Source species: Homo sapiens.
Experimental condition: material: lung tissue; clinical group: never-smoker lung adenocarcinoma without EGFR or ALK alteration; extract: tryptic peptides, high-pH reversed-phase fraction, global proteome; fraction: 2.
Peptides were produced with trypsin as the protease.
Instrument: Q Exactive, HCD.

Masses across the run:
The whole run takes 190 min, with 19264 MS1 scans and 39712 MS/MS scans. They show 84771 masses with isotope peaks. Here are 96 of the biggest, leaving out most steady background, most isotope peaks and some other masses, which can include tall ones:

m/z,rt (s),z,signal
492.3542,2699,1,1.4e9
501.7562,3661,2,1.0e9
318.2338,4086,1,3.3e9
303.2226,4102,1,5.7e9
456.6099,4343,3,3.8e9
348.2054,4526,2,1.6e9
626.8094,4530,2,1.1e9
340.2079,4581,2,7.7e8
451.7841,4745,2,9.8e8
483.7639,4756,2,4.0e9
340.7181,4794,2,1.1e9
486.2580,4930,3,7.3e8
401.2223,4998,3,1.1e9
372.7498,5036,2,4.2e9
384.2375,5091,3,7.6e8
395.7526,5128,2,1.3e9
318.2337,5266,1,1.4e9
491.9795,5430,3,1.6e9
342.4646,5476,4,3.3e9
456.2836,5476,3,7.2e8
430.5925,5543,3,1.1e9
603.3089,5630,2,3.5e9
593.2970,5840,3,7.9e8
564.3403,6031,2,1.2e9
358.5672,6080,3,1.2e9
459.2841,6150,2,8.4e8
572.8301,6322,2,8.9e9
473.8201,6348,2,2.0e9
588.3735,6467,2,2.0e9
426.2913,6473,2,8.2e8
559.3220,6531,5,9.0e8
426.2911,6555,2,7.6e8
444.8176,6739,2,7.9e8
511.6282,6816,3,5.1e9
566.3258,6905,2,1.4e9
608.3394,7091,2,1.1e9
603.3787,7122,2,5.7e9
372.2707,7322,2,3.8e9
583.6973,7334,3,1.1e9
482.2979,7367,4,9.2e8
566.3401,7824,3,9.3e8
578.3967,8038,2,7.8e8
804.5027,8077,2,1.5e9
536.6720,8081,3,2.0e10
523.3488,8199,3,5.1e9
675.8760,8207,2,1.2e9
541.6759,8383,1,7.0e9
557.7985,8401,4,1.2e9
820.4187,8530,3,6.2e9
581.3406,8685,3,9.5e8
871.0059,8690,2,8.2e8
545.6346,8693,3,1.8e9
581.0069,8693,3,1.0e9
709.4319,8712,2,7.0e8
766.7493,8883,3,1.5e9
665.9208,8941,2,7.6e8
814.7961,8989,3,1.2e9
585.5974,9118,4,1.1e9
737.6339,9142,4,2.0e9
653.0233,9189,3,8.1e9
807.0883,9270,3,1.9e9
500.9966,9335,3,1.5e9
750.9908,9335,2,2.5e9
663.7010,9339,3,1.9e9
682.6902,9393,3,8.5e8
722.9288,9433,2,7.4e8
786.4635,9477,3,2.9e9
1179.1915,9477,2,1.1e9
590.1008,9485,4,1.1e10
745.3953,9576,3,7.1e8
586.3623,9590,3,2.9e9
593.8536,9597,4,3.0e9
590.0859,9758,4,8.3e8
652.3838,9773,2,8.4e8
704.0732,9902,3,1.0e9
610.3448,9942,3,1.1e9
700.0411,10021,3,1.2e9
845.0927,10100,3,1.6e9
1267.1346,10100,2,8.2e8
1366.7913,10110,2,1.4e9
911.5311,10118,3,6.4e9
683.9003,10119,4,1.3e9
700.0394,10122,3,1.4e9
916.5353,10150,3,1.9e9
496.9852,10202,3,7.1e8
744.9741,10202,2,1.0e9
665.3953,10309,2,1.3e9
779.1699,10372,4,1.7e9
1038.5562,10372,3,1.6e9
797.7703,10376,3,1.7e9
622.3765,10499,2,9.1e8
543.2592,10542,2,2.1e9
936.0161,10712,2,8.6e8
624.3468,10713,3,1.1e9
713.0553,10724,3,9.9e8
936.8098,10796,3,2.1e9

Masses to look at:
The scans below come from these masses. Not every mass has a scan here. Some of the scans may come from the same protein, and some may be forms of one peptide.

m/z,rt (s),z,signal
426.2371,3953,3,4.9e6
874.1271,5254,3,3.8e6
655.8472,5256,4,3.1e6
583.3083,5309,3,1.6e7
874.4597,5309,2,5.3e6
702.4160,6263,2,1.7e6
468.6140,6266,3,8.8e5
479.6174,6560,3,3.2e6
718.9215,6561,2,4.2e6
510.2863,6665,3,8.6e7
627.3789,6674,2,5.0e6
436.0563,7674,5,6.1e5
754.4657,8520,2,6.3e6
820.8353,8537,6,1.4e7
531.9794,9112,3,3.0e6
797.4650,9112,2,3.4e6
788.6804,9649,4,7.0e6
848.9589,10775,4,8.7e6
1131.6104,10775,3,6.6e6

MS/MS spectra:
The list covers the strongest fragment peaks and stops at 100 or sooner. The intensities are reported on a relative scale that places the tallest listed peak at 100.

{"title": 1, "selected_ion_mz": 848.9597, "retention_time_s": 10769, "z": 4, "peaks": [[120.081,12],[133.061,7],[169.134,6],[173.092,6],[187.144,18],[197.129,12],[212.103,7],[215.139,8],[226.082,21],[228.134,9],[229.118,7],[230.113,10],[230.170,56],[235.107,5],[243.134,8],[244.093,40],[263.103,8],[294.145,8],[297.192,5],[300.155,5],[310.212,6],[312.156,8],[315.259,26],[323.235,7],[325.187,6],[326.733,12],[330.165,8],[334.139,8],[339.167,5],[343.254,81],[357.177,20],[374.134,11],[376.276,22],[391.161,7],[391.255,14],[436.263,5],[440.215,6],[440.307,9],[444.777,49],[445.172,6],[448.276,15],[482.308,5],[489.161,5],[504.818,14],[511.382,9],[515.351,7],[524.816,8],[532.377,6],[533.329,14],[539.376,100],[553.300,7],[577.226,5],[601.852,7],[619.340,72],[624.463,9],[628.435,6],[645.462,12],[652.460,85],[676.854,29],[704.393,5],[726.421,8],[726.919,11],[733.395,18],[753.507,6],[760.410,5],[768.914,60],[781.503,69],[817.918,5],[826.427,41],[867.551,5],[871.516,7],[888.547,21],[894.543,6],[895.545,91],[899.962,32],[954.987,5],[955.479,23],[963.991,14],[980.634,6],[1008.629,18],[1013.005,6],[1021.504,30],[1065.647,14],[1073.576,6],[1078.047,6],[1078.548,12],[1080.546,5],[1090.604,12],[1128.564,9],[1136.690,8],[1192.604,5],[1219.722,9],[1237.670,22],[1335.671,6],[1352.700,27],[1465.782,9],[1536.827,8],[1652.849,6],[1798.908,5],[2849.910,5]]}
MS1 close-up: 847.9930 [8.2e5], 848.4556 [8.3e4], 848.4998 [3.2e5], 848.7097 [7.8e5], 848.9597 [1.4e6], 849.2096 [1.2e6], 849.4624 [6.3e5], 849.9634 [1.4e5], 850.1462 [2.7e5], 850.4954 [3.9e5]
Identified fragments:
120.081 → Imm-F
169.134 → PV-CO internal
173.092 → AT internal
187.144 → TL-CO internal
197.129 → PV internal
212.103 → GAT-H2O internal
215.139 → TL internal
226.082 → EN-H2O internal
228.134 → NL internal
229.118 → LD internal
230.113 → GAT internal
230.170 → cleaved tag
235.107 → FS internal
243.134 → IE internal
244.093 → EN internal
263.103 → FD internal
300.155 → DAI internal
310.212 → PVI internal
312.156 → TLD-H2O internal
315.259 → a(1)+
323.235 → y(3)++
330.165 → TLD internal
334.139 → FDA internal
339.167 → IEN-H2O internal
343.254 → b(1)+
357.177 → IEN internal
376.276 → y(1)+
391.161 → DQF internal
436.263 → y(5)-NH3++
440.307 → b(2)+
444.777 → y(5)++
511.382 → a(3)+
515.351 → y(2)-NH3+
532.377 → y(2)+
539.376 → b(3)+
553.300 → PVIEN internal
619.340 → y(8)++
624.463 → a(4)+
628.435 → y(3)-NH3+
645.462 → y(3)+
652.460 → b(4)+
676.854 → y(9)++
733.395 → y(10)++
753.507 → a(5)+
768.914 → y(11)++
781.503 → b(5)+
817.918 → y(12)-NH3++
826.427 → y(12)++
867.551 → a(6)+
871.516 → y(5)-NH3+
888.547 → y(5)+
895.545 → b(6)+
899.962 → y(13)++
954.987 → y(14)-H2O++
955.479 → y(14)-NH3++
963.991 → y(14)++
980.634 → a(7)+
1008.629 → b(7)+
1021.504 → y(15)++
1065.647 → b(8)+
1073.576 → y(7)-NH3+
1078.047 → y(16)++
1078.548 → y(16)++ M+1
1090.604 → y(7)+
1128.564 → y(17)++
1136.690 → b(9)+
1192.604 → y(19)++
1219.722 → b(10)-H2O+
1237.670 → y(8)+
1335.671 → y(9)-NH3+
1352.700 → y(9)+
1465.782 → y(10)+
1536.827 → y(11)+
1798.908 → y(13)+
Candidates, best first:
1. (+229.16)-IPVIENLGATLDQFDAIDFSDNEIRK(+229.16) picked at isotope +1 0.99

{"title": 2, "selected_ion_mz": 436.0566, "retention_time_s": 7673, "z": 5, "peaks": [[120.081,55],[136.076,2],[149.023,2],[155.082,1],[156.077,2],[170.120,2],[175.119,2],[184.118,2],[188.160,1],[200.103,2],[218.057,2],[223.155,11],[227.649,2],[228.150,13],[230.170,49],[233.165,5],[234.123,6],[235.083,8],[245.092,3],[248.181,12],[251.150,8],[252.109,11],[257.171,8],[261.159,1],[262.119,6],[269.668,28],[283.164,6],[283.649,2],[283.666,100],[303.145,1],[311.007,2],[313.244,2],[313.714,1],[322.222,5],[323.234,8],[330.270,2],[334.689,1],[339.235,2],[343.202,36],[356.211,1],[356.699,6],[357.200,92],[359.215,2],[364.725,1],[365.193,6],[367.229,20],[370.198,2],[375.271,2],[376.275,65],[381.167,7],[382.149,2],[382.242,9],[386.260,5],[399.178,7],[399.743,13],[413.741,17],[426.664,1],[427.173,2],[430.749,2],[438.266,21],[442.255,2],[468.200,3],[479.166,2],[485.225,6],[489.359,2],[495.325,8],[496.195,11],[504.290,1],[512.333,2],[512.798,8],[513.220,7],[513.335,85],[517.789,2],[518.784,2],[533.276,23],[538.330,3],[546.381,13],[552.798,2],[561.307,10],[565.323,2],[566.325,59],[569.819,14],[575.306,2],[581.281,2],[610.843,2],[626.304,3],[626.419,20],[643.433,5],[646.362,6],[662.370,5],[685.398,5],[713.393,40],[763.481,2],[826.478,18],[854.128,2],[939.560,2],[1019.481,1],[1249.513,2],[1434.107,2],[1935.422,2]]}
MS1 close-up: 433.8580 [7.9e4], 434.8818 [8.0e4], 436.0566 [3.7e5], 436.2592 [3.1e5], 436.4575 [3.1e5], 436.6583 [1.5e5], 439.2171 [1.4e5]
Identified fragments:
120.081 → Imm-F
184.118 → b(1)++
200.103 → AQ internal
223.155 → HI-CO internal
230.170 → cleaved tag
233.165 → FL-CO internal
234.123 → NF-CO internal
251.150 → HI internal
252.109 → NH internal
257.171 → y(2)++
261.159 → FL internal
262.119 → NF internal
283.666 → b(3)++
313.714 → y(3)++
339.235 → a(1)+
357.200 → b(4)++
365.193 → NHI internal
367.229 → b(1)+
376.275 → y(1)+
382.242 → y(4)++
399.178 → FNH internal
413.741 → b(5)++
430.749 → y(5)-NH3++
438.266 → b(2)+
495.325 → y(2)-H2O+
504.290 → y(6)-NH3++
512.798 → y(6)++
513.220 → NFNH internal
513.335 → y(2)+
538.330 → a(3)+
561.307 → y(7)-NH3++
566.325 → b(3)+
569.819 → y(7)++
610.843 → y(8)-NH3++
626.419 → y(3)+
685.398 → a(4)+
713.393 → b(4)+
763.481 → y(4)+
826.478 → b(5)+
939.560 → b(6)+
Candidates, best first:
1. (+229.16)-HAQFLLVNFNHIHK(+229.16) 0.99

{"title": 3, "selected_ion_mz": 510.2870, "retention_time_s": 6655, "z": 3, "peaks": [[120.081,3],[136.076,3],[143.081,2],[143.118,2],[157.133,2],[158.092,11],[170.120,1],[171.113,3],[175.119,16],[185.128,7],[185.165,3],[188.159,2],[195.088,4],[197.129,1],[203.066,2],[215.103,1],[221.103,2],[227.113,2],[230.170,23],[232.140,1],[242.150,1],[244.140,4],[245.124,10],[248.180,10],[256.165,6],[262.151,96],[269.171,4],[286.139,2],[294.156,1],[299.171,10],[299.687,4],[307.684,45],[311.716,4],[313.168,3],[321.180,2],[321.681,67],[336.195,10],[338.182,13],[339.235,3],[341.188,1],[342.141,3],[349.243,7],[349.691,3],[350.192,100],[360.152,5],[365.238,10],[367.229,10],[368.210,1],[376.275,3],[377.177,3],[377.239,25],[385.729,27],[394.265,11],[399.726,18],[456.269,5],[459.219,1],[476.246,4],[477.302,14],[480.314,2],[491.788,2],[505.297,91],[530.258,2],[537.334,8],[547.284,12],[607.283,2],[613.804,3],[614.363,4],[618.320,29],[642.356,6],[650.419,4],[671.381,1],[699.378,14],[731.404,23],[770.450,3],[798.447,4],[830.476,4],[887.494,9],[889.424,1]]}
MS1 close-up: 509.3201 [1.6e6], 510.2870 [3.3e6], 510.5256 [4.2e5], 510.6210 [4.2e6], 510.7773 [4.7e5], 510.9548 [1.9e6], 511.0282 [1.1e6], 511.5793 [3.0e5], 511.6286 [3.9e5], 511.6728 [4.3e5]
Identified fragments:
120.081 → Imm-F
143.081 → AA internal
143.118 → AV-CO internal
157.133 → IA-CO internal
158.092 → y(1)-NH3+
171.113 → AV internal
175.119 → y(1)+
185.128 → IA internal
195.088 → HG internal
203.066 → DS internal
215.103 → VD internal
230.170 → cleaved tag
242.150 → AAV internal
244.140 → y(2)-H2O+
245.124 → y(2)-NH3+
256.165 → IAA internal
262.151 → y(2)+
286.139 → AVD internal
294.156 → HGV internal
313.168 → b(3)-NH3++
321.681 → b(3)++
341.188 → b(4)-H2O++
349.243 → a(1)+
350.192 → b(4)++
360.152 → y(3)-NH3+
377.177 → y(3)+
377.239 → b(1)+
399.726 → b(5)++
456.269 → b(6)++
459.219 → y(4)-NH3+
476.246 → y(4)+
477.302 → a(2)+
491.788 → b(7)++
505.297 → b(2)+
530.258 → y(5)-NH3+
547.284 → y(5)+
614.363 → a(3)+
618.320 → y(6)+
642.356 → b(3)+
671.381 → a(4)+
699.378 → b(4)+
731.404 → y(7)+
770.450 → a(5)+
798.447 → b(5)+
830.476 → y(8)+
887.494 → y(9)+
Candidates, best first:
1. (+229.16)-FQHGVIAAVDSR 0.99

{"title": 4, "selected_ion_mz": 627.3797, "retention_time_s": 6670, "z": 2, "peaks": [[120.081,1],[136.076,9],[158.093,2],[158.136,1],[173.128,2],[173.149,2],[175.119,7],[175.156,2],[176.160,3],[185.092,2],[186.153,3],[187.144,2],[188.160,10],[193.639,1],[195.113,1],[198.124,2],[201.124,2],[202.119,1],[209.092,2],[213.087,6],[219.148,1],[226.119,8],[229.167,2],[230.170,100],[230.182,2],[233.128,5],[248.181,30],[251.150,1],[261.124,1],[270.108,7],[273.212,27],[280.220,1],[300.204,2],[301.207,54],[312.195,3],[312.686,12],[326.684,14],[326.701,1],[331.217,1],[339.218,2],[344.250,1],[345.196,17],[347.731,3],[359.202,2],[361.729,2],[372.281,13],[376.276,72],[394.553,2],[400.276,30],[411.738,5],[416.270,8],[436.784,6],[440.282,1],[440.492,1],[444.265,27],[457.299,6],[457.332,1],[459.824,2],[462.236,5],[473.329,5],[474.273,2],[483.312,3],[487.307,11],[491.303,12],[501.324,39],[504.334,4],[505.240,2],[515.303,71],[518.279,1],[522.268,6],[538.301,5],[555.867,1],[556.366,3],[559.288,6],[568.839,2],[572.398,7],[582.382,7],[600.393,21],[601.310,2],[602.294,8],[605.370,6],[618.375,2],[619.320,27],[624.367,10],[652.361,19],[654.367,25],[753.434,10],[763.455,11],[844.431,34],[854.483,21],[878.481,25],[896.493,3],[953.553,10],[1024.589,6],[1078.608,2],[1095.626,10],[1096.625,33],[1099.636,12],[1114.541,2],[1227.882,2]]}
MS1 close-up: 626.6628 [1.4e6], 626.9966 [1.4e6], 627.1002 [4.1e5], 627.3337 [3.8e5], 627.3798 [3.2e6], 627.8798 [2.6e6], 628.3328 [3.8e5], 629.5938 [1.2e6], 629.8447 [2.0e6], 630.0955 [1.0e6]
Identified fragments:
136.076 → Imm-Y
230.170 → cleaved tag
273.212 → a(1)+
301.207 → b(1)+
372.281 → a(2)+
376.276 → y(1)+
400.276 → b(2)+
473.329 → a(3)+
474.273 → y(2)-NH3+
483.312 → b(3)-H2O+
491.303 → y(2)+
501.324 → b(3)+
572.398 → a(4)+
582.382 → b(4)-H2O+
600.393 → b(4)+
618.375 → precursor-H2O++
654.367 → y(3)+
753.434 → y(4)+
763.455 → b(5)+
854.483 → y(5)+
878.481 → b(6)+
953.553 → y(6)+
Candidates, best first:
1. (+229.16)-AVTVYDK(+229.16) 0.99

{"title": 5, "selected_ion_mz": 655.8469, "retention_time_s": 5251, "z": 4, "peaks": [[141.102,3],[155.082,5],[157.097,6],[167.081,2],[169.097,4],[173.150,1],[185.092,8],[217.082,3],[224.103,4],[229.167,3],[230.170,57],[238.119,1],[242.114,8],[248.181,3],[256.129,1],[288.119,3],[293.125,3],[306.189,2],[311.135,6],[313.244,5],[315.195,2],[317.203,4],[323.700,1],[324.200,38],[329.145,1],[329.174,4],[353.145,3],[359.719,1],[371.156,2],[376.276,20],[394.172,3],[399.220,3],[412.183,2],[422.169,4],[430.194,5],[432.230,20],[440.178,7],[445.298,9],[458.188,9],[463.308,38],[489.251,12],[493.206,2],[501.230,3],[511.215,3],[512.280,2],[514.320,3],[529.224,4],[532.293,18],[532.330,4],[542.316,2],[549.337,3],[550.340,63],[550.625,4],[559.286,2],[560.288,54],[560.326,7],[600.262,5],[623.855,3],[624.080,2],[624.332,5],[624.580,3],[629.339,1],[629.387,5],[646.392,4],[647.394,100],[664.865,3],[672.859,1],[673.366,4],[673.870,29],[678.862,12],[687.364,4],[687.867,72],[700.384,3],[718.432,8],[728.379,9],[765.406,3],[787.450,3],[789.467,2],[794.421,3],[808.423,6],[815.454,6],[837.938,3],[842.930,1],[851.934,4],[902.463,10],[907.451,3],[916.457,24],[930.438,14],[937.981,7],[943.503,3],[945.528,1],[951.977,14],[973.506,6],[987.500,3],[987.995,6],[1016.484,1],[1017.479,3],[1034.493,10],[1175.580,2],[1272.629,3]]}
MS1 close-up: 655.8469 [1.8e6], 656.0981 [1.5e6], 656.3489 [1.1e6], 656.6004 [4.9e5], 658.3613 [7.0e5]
Identified fragments:
141.102 → AP-CO internal
155.082 → PG internal
157.097 → PS-CO internal
167.081 → PS-H2O internal
169.097 → AP internal
185.092 → PS internal
217.082 → SE internal
224.103 → PGS-H2O internal
230.170 → cleaved tag
238.119 → PAS-H2O internal
242.114 → PGS internal
256.129 → PAS internal
288.119 → SEA internal
315.195 → y(4)-H2O++
317.203 → b(1)+
324.200 → y(4)++
329.145 → PGSS internal
359.719 → y(5)++
371.156 → PASD internal
376.276 → y(1)+
432.230 → b(2)+
445.298 → y(2)-H2O+
458.188 → PASDS internal
463.308 → y(2)+
489.251 → b(3)+
529.224 → PGSSEA internal
532.293 → a(4)+
532.330 → y(3)-H2O+
542.316 → DSK(+229.16)-H2O internal
550.340 → y(3)+
560.288 → b(4)+
560.326 → DSK(+229.16) internal
629.387 → y(4)-H2O+
647.394 → y(4)+
678.862 → b(10)-H2O++
687.867 → b(10)++
700.384 → a(6)+
718.432 → y(5)+
728.379 → b(6)+
789.467 → y(6)+
808.423 → b(13)++
842.930 → b(14)-H2O++
851.934 → b(14)++
907.451 → b(15)-H2O++
916.457 → b(15)++
930.438 → b(8)+
951.977 → b(16)++
987.500 → b(17)++
987.995 → b(17)++ M+1
1017.479 → b(9)+
Candidates, best first:
1. (+229.16)-SDGAPASDSK(+229.16)PGSSEAAPSSK(+229.16) 0.99

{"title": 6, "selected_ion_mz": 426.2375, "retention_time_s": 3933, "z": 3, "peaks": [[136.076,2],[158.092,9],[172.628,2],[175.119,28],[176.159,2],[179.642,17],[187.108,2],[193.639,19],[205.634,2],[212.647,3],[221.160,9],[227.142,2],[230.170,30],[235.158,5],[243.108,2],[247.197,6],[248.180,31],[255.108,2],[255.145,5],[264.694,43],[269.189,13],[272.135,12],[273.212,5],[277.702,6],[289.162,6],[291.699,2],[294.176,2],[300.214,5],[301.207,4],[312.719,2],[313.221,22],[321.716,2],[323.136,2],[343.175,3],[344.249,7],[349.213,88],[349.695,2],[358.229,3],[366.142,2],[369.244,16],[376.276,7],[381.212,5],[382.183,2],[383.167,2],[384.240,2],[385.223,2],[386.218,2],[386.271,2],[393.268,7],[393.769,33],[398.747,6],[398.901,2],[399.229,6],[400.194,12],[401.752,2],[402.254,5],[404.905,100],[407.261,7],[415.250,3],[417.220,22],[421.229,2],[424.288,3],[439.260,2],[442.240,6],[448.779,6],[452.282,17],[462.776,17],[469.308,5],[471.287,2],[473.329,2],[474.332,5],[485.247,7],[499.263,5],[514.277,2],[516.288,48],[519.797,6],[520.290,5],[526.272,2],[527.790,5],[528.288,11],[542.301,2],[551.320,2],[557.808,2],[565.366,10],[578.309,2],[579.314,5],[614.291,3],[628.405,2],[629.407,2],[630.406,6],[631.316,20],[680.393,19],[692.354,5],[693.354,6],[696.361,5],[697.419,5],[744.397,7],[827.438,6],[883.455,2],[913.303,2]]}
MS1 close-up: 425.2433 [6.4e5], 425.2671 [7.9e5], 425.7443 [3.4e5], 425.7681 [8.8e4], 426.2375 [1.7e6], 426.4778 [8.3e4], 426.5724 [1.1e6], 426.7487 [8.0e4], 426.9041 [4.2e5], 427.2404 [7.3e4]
Identified fragments:
158.092 → y(1)-NH3+
175.119 → y(1)+
193.639 → b(1)++
230.170 → cleaved tag
272.135 → y(2)-NH3+
289.162 → y(2)+
381.212 → b(4)++
386.271 → b(1)+
400.194 → y(3)-NH3+
404.905 → precursor-CH4SO+++
417.220 → y(3)+
469.308 → b(2)-CH4SO+
499.263 → y(4)-NH3+
516.288 → y(4)+
614.291 → y(5)-NH3+
631.316 → y(5)+
697.419 → b(4)-CH4SO+
744.397 → y(6)+
827.438 → y(7)-CH4SO+
Candidates, best first:
1. (+229.16)-RM(+15.99)IDVQNR 0.99

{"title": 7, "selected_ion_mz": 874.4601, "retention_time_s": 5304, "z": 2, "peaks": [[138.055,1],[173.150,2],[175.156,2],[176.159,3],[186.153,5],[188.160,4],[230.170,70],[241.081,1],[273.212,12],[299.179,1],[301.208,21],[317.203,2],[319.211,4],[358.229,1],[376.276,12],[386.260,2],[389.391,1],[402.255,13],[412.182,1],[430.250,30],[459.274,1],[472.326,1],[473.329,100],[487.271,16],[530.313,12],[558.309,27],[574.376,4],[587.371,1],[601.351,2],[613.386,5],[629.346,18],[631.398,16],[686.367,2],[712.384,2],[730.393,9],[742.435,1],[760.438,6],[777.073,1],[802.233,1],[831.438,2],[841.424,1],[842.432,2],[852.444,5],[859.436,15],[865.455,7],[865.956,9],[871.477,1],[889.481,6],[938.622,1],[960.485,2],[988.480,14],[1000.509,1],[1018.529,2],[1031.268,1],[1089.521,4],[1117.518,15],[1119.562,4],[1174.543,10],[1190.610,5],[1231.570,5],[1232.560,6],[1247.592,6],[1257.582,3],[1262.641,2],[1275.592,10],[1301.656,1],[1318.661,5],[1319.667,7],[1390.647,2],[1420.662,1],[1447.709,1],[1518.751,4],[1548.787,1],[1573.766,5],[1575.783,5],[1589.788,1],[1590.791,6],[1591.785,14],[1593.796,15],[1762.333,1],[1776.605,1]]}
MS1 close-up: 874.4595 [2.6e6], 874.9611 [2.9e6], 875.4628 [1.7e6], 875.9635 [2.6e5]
Identified fragments:
230.170 → cleaved tag
273.212 → a(1)+
301.208 → b(1)+
376.276 → y(1)+
402.255 → a(2)+
430.250 → b(2)+
459.274 → a(3)+
473.329 → y(2)+
487.271 → b(3)+
530.313 → a(4)+
558.309 → b(4)+
574.376 → y(3)+
601.351 → a(5)+
613.386 → y(4)-H2O+
629.346 → b(5)+
631.398 → y(4)+
712.384 → b(6)-H2O+
730.393 → b(6)+
742.435 → y(5)-H2O+
760.438 → y(5)+
831.438 → a(7)+
841.424 → b(7)-H2O+
859.436 → b(7)+
865.455 → precursor-H2O++
865.956 → precursor-H2O++ M+1
871.477 → y(6)-H2O+
889.481 → y(6)+
960.485 → a(8)+
988.480 → b(8)+
1000.509 → y(7)-H2O+
1018.529 → y(7)+
1089.521 → a(9)+
1117.518 → b(9)+
1174.543 → b(10)+
1190.610 → y(9)+
1247.592 → a(11)+
1257.582 → b(11)-H2O+
1275.592 → b(11)+
1318.661 → y(11)+
1319.667 → y(11)+ M+1
1447.709 → y(12)+
Candidates, best first:
1. (+229.16)-AEGAATEEEGTPK(+229.16) 0.99

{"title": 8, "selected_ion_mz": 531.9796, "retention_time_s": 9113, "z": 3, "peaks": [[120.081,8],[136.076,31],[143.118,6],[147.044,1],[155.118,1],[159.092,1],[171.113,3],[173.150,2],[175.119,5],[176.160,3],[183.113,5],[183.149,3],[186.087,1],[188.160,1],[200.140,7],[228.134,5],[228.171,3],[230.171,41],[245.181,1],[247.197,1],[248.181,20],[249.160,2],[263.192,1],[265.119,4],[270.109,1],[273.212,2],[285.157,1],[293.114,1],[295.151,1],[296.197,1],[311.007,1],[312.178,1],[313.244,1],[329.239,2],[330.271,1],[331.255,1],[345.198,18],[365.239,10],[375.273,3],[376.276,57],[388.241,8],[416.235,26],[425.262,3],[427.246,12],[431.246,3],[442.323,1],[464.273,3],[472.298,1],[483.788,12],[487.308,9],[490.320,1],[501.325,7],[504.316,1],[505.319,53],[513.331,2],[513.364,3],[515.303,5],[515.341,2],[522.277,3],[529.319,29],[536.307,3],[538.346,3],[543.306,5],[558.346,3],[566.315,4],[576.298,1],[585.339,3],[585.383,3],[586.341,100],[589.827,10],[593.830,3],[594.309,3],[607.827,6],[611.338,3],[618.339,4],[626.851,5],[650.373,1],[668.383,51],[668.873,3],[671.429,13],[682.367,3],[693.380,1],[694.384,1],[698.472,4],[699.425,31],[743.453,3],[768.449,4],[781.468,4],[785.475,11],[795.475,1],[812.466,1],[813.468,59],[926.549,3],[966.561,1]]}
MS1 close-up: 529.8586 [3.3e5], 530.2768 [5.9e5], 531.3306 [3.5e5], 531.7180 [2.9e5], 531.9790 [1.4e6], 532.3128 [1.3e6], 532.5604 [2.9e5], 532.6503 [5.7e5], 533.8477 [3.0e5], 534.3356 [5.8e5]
Identified fragments:
136.076 → Imm-Y
143.118 → LG-CO internal
171.113 → LG internal
200.140 → LN-CO internal
228.134 → LN internal
230.171 → cleaved tag
265.119 → YE-CO internal
285.157 → GLN internal
293.114 → YE internal
345.198 → b(1)+
376.276 → y(1)+
388.241 → a(2)+
416.235 → b(2)+
487.308 → y(2)-H2O+
501.325 → a(3)+
505.319 → y(2)+
529.319 → b(3)+
558.346 → a(4)+
586.341 → b(4)+
650.373 → y(3)-H2O+
668.383 → y(3)+
671.429 → a(5)+
699.425 → b(5)+
781.468 → y(4)+
785.475 → a(6)+
813.468 → b(6)+
926.549 → b(7)+
Candidates, best first:
1. (+229.16)-DALGLNIYEK(+229.16) 0.99

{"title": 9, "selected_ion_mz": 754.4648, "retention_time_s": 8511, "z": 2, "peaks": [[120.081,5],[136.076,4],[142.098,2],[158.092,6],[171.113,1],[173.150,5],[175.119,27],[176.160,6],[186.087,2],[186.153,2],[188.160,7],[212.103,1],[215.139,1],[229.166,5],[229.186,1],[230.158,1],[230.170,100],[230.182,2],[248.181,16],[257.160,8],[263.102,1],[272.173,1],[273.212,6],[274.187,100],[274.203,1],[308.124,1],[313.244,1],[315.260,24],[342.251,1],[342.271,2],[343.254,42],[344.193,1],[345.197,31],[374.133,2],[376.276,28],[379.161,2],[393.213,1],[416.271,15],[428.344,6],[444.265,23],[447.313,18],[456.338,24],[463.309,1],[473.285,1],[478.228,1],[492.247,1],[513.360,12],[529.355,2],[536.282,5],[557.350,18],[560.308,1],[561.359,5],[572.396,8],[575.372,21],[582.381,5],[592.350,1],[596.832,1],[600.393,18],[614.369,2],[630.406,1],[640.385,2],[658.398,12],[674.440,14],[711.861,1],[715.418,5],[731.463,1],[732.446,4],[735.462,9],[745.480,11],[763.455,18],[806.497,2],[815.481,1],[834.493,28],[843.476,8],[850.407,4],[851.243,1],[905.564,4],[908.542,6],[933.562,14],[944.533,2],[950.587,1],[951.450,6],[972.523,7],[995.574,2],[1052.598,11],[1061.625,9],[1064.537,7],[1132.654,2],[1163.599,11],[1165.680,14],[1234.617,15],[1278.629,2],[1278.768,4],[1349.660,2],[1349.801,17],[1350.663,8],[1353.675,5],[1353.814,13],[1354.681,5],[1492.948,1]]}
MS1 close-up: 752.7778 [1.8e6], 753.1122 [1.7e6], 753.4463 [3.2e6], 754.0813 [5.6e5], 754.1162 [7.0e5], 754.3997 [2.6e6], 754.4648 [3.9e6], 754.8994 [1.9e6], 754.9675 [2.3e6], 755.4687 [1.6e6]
Identified fragments:
136.076 → Imm-Y
230.170 → cleaved tag
308.124 → GSY internal
315.260 → a(1)+
343.254 → b(1)+
376.276 → y(1)+
379.161 → GSYA internal
428.344 → a(2)+
447.313 → y(2)+
456.338 → b(2)+
513.360 → b(3)+
572.396 → a(4)+
575.372 → y(3)+
582.381 → b(4)-H2O+
600.393 → b(4)+
674.440 → y(4)+
735.462 → a(5)+
745.480 → y(5)+
763.455 → b(5)+
806.497 → a(6)+
834.493 → b(6)+
905.564 → a(7)+
908.542 → y(6)+
933.562 → b(7)+
995.574 → y(7)+
1052.598 → y(8)+
1061.625 → b(8)+
1132.654 → b(9)+
1165.680 → y(9)+
Candidates, best first:
1. (+229.16)-LLGSYAVQAK(+229.16) 0.99

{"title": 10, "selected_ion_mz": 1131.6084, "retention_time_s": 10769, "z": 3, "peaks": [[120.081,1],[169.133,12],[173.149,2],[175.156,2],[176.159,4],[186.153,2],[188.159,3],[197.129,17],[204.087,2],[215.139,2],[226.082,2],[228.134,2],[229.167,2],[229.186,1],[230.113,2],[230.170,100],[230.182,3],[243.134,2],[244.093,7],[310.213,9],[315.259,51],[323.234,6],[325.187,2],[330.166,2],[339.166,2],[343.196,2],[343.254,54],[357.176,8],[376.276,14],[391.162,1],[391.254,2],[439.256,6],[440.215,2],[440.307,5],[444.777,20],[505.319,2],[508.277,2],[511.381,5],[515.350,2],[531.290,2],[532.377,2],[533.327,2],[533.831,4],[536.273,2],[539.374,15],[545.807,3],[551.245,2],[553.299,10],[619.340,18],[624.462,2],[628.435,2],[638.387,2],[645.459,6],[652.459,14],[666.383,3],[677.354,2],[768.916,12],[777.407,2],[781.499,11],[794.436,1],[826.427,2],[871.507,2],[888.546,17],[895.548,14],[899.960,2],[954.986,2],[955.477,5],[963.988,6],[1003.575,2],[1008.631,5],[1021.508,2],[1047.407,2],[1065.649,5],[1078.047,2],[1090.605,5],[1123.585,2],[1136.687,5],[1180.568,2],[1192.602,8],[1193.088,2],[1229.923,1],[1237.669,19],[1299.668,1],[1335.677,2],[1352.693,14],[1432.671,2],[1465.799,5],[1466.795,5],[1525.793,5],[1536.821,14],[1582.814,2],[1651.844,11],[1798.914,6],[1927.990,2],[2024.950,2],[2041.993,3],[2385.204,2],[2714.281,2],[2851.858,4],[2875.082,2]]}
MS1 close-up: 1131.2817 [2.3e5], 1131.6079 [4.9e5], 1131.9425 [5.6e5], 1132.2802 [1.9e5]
Identified fragments:
120.081 → Imm-F
169.133 → PV-CO internal
197.129 → PV internal
215.139 → TL internal
226.082 → EN-H2O internal
228.134 → NL internal
230.113 → GAT internal
230.170 → cleaved tag
243.134 → IE internal
244.093 → EN internal
310.213 → PVI internal
315.259 → a(1)+
323.234 → y(3)++
330.166 → TLD internal
339.166 → IEN-H2O internal
343.196 → LGAT internal
343.254 → b(1)+
357.176 → IEN internal
376.276 → y(1)+
391.162 → DQF internal
439.256 → PVIE internal
440.307 → b(2)+
444.777 → y(5)++
511.381 → a(3)+
515.350 → y(2)-NH3+
532.377 → y(2)+
539.374 → b(3)+
545.807 → y(7)++
553.299 → PVIEN internal
619.340 → y(8)++
624.462 → a(4)+
628.435 → y(3)-NH3+
645.459 → y(3)+
652.459 → b(4)+
666.383 → PVIENL internal
768.916 → y(11)++
781.499 → b(5)+
826.427 → y(12)++
888.546 → y(5)+
895.548 → b(6)+
899.960 → y(13)++
954.986 → y(14)-H2O++
955.477 → y(14)-NH3++
963.988 → y(14)++
1003.575 → y(6)+
1008.631 → b(7)+
1021.508 → y(15)++
1065.649 → b(8)+
1078.047 → y(16)++
1090.605 → y(7)+
1136.687 → b(9)+
1192.602 → y(19)++
1237.669 → y(8)+
1335.677 → y(9)-NH3+
1352.693 → y(9)+
1536.821 → y(11)+
1651.844 → y(12)+
1798.914 → y(13)+
2041.993 → y(15)+
Candidates, best first:
1. (+229.16)-IPVIENLGATLDQFDAIDFSDNEIRK(+229.16) picked at isotope +1 0.99

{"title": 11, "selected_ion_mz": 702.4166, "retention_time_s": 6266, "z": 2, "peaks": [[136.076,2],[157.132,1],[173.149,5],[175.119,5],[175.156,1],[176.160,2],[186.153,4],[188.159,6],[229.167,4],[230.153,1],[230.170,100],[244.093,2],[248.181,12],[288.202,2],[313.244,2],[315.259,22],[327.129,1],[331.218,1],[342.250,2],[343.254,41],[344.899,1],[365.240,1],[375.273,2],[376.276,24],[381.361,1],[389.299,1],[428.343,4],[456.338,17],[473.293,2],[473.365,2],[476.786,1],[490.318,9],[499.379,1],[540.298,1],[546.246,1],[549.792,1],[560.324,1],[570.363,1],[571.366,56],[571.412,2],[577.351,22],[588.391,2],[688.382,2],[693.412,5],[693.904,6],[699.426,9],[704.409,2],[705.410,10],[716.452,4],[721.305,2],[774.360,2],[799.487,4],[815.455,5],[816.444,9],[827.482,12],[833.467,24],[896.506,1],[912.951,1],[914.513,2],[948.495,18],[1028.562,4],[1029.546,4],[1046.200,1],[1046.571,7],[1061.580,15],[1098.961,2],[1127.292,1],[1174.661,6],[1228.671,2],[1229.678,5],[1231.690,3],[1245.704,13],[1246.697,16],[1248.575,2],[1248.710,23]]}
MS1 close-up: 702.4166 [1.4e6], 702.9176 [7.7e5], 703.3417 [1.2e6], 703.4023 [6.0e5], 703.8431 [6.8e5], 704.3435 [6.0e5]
Identified fragments:
230.170 → cleaved tag
244.093 → DQ internal
315.259 → a(1)+
343.254 → b(1)+
376.276 → y(1)+
428.343 → a(2)+
456.338 → b(2)+
473.293 → y(2)-NH3+
490.318 → y(2)+
560.324 → y(3)-NH3+
571.366 → b(3)+
577.351 → y(3)+
688.382 → y(4)-NH3+
693.412 → precursor-H2O++
693.904 → precursor-NH3++
699.426 → b(4)+
705.410 → y(4)+
799.487 → a(5)+
815.455 → y(5)-H2O+
816.444 → y(5)-NH3+
827.482 → b(5)+
833.467 → y(5)+
896.506 → b(6)-H2O+
914.513 → b(6)+
948.495 → y(6)+
1028.562 → b(7)+
1061.580 → y(7)+
Candidates, best first:
1. (+229.16)-LIDQQSNK(+229.16) 0.99

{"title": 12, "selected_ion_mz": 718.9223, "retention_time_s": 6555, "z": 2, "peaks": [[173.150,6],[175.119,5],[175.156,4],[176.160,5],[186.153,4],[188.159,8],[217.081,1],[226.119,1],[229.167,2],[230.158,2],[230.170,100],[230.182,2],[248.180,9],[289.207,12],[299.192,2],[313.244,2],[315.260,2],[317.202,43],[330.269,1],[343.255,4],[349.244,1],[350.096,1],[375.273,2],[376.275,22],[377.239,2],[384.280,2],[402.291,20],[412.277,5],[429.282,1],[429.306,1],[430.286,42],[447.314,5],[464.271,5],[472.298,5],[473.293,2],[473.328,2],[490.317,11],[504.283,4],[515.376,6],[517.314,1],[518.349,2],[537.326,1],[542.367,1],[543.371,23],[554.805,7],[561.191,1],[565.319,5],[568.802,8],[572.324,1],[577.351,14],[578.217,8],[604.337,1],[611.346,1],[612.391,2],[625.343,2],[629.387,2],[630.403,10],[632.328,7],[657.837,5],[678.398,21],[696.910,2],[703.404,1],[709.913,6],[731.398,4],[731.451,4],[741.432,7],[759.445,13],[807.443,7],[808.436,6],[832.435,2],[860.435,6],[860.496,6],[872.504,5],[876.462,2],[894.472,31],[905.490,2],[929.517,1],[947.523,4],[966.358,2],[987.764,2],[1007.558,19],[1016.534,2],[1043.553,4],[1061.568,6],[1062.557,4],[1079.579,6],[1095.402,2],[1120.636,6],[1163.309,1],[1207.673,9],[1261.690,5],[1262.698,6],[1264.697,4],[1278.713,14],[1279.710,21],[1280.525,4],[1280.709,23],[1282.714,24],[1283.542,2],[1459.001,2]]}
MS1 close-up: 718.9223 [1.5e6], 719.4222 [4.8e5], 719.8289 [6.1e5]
Identified fragments:
217.081 → SE internal
230.170 → cleaved tag
289.207 → a(1)+
317.202 → b(1)+
376.275 → y(1)+
402.291 → a(2)+
412.277 → b(2)-H2O+
430.286 → b(2)+
473.293 → y(2)-NH3+
490.317 → y(2)+
504.283 → y(7)++
515.376 → a(3)+
543.371 → b(3)+
577.351 → y(3)+
612.391 → b(4)-H2O+
630.403 → b(4)+
678.398 → y(4)+
709.913 → precursor-H2O++
731.451 → a(5)+
741.432 → b(5)-H2O+
759.445 → b(5)+
807.443 → y(5)+
860.496 → b(6)+
876.462 → y(6)-H2O+
894.472 → y(6)+
929.517 → b(7)-H2O+
947.523 → b(7)+
1007.558 → y(7)+
1043.553 → b(8)-H2O+
1061.568 → b(8)+
1120.636 → y(8)+
Candidates, best first:
1. (+229.16)-SIISETSNK(+229.16) 0.99

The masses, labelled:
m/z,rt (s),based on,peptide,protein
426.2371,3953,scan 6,(+229.16)-RM(+15.99)IDVQNR,GFUS
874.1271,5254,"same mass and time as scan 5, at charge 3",(+229.16)-SDGAPASDSK(+229.16)PGSSEAAPSSK(+229.16),BASP1
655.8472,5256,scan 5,(+229.16)-SDGAPASDSK(+229.16)PGSSEAAPSSK(+229.16),BASP1
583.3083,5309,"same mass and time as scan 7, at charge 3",(+229.16)-AEGAATEEEGTPK(+229.16),BASP1
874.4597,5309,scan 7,(+229.16)-AEGAATEEEGTPK(+229.16),BASP1
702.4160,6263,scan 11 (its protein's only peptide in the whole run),(+229.16)-LIDQQSNK(+229.16),SMARCA1 (rests on one peptide)
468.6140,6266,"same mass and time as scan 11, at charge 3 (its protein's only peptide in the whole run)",(+229.16)-LIDQQSNK(+229.16),SMARCA1 (rests on one peptide)
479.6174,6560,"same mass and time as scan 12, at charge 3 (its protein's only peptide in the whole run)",(+229.16)-SIISETSNK(+229.16),CCDC90B (rests on one peptide)
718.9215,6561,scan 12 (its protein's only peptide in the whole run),(+229.16)-SIISETSNK(+229.16),CCDC90B (rests on one peptide)
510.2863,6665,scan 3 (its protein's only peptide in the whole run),(+229.16)-FQHGVIAAVDSR,PSMB8 (rests on one peptide)
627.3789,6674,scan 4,(+229.16)-AVTVYDK(+229.16),ALG1 (or a close relative)
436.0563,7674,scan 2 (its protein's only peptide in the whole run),(+229.16)-HAQFLLVNFNHIHK(+229.16),PI4KA (rests on one peptide)
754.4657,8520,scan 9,(+229.16)-LLGSYAVQAK(+229.16),EZR
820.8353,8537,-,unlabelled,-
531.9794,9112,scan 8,(+229.16)-DALGLNIYEK(+229.16),EZR
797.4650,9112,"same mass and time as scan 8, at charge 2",(+229.16)-DALGLNIYEK(+229.16),EZR
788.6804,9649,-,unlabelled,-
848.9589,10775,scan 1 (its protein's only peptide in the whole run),(+229.16)-IPVIENLGATLDQFDAIDFSDNEIRK(+229.16) picked at isotope +1,SNRPA1 (rests on one peptide)
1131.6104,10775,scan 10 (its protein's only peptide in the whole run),(+229.16)-IPVIENLGATLDQFDAIDFSDNEIRK(+229.16) picked at isotope +1,SNRPA1 (rests on one peptide)

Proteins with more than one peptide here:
- Scans 5 and 7: 2 peptides of Brain acid soluble protein 1 (BASP1, P80723). These scans cover residues 26-38 and 164-184 of its 227 residues.
- Scans 8 and 9: 2 peptides of Ezrin (EZR, P15311). These scans cover residues 124-133 and 221-230 of its 586 residues.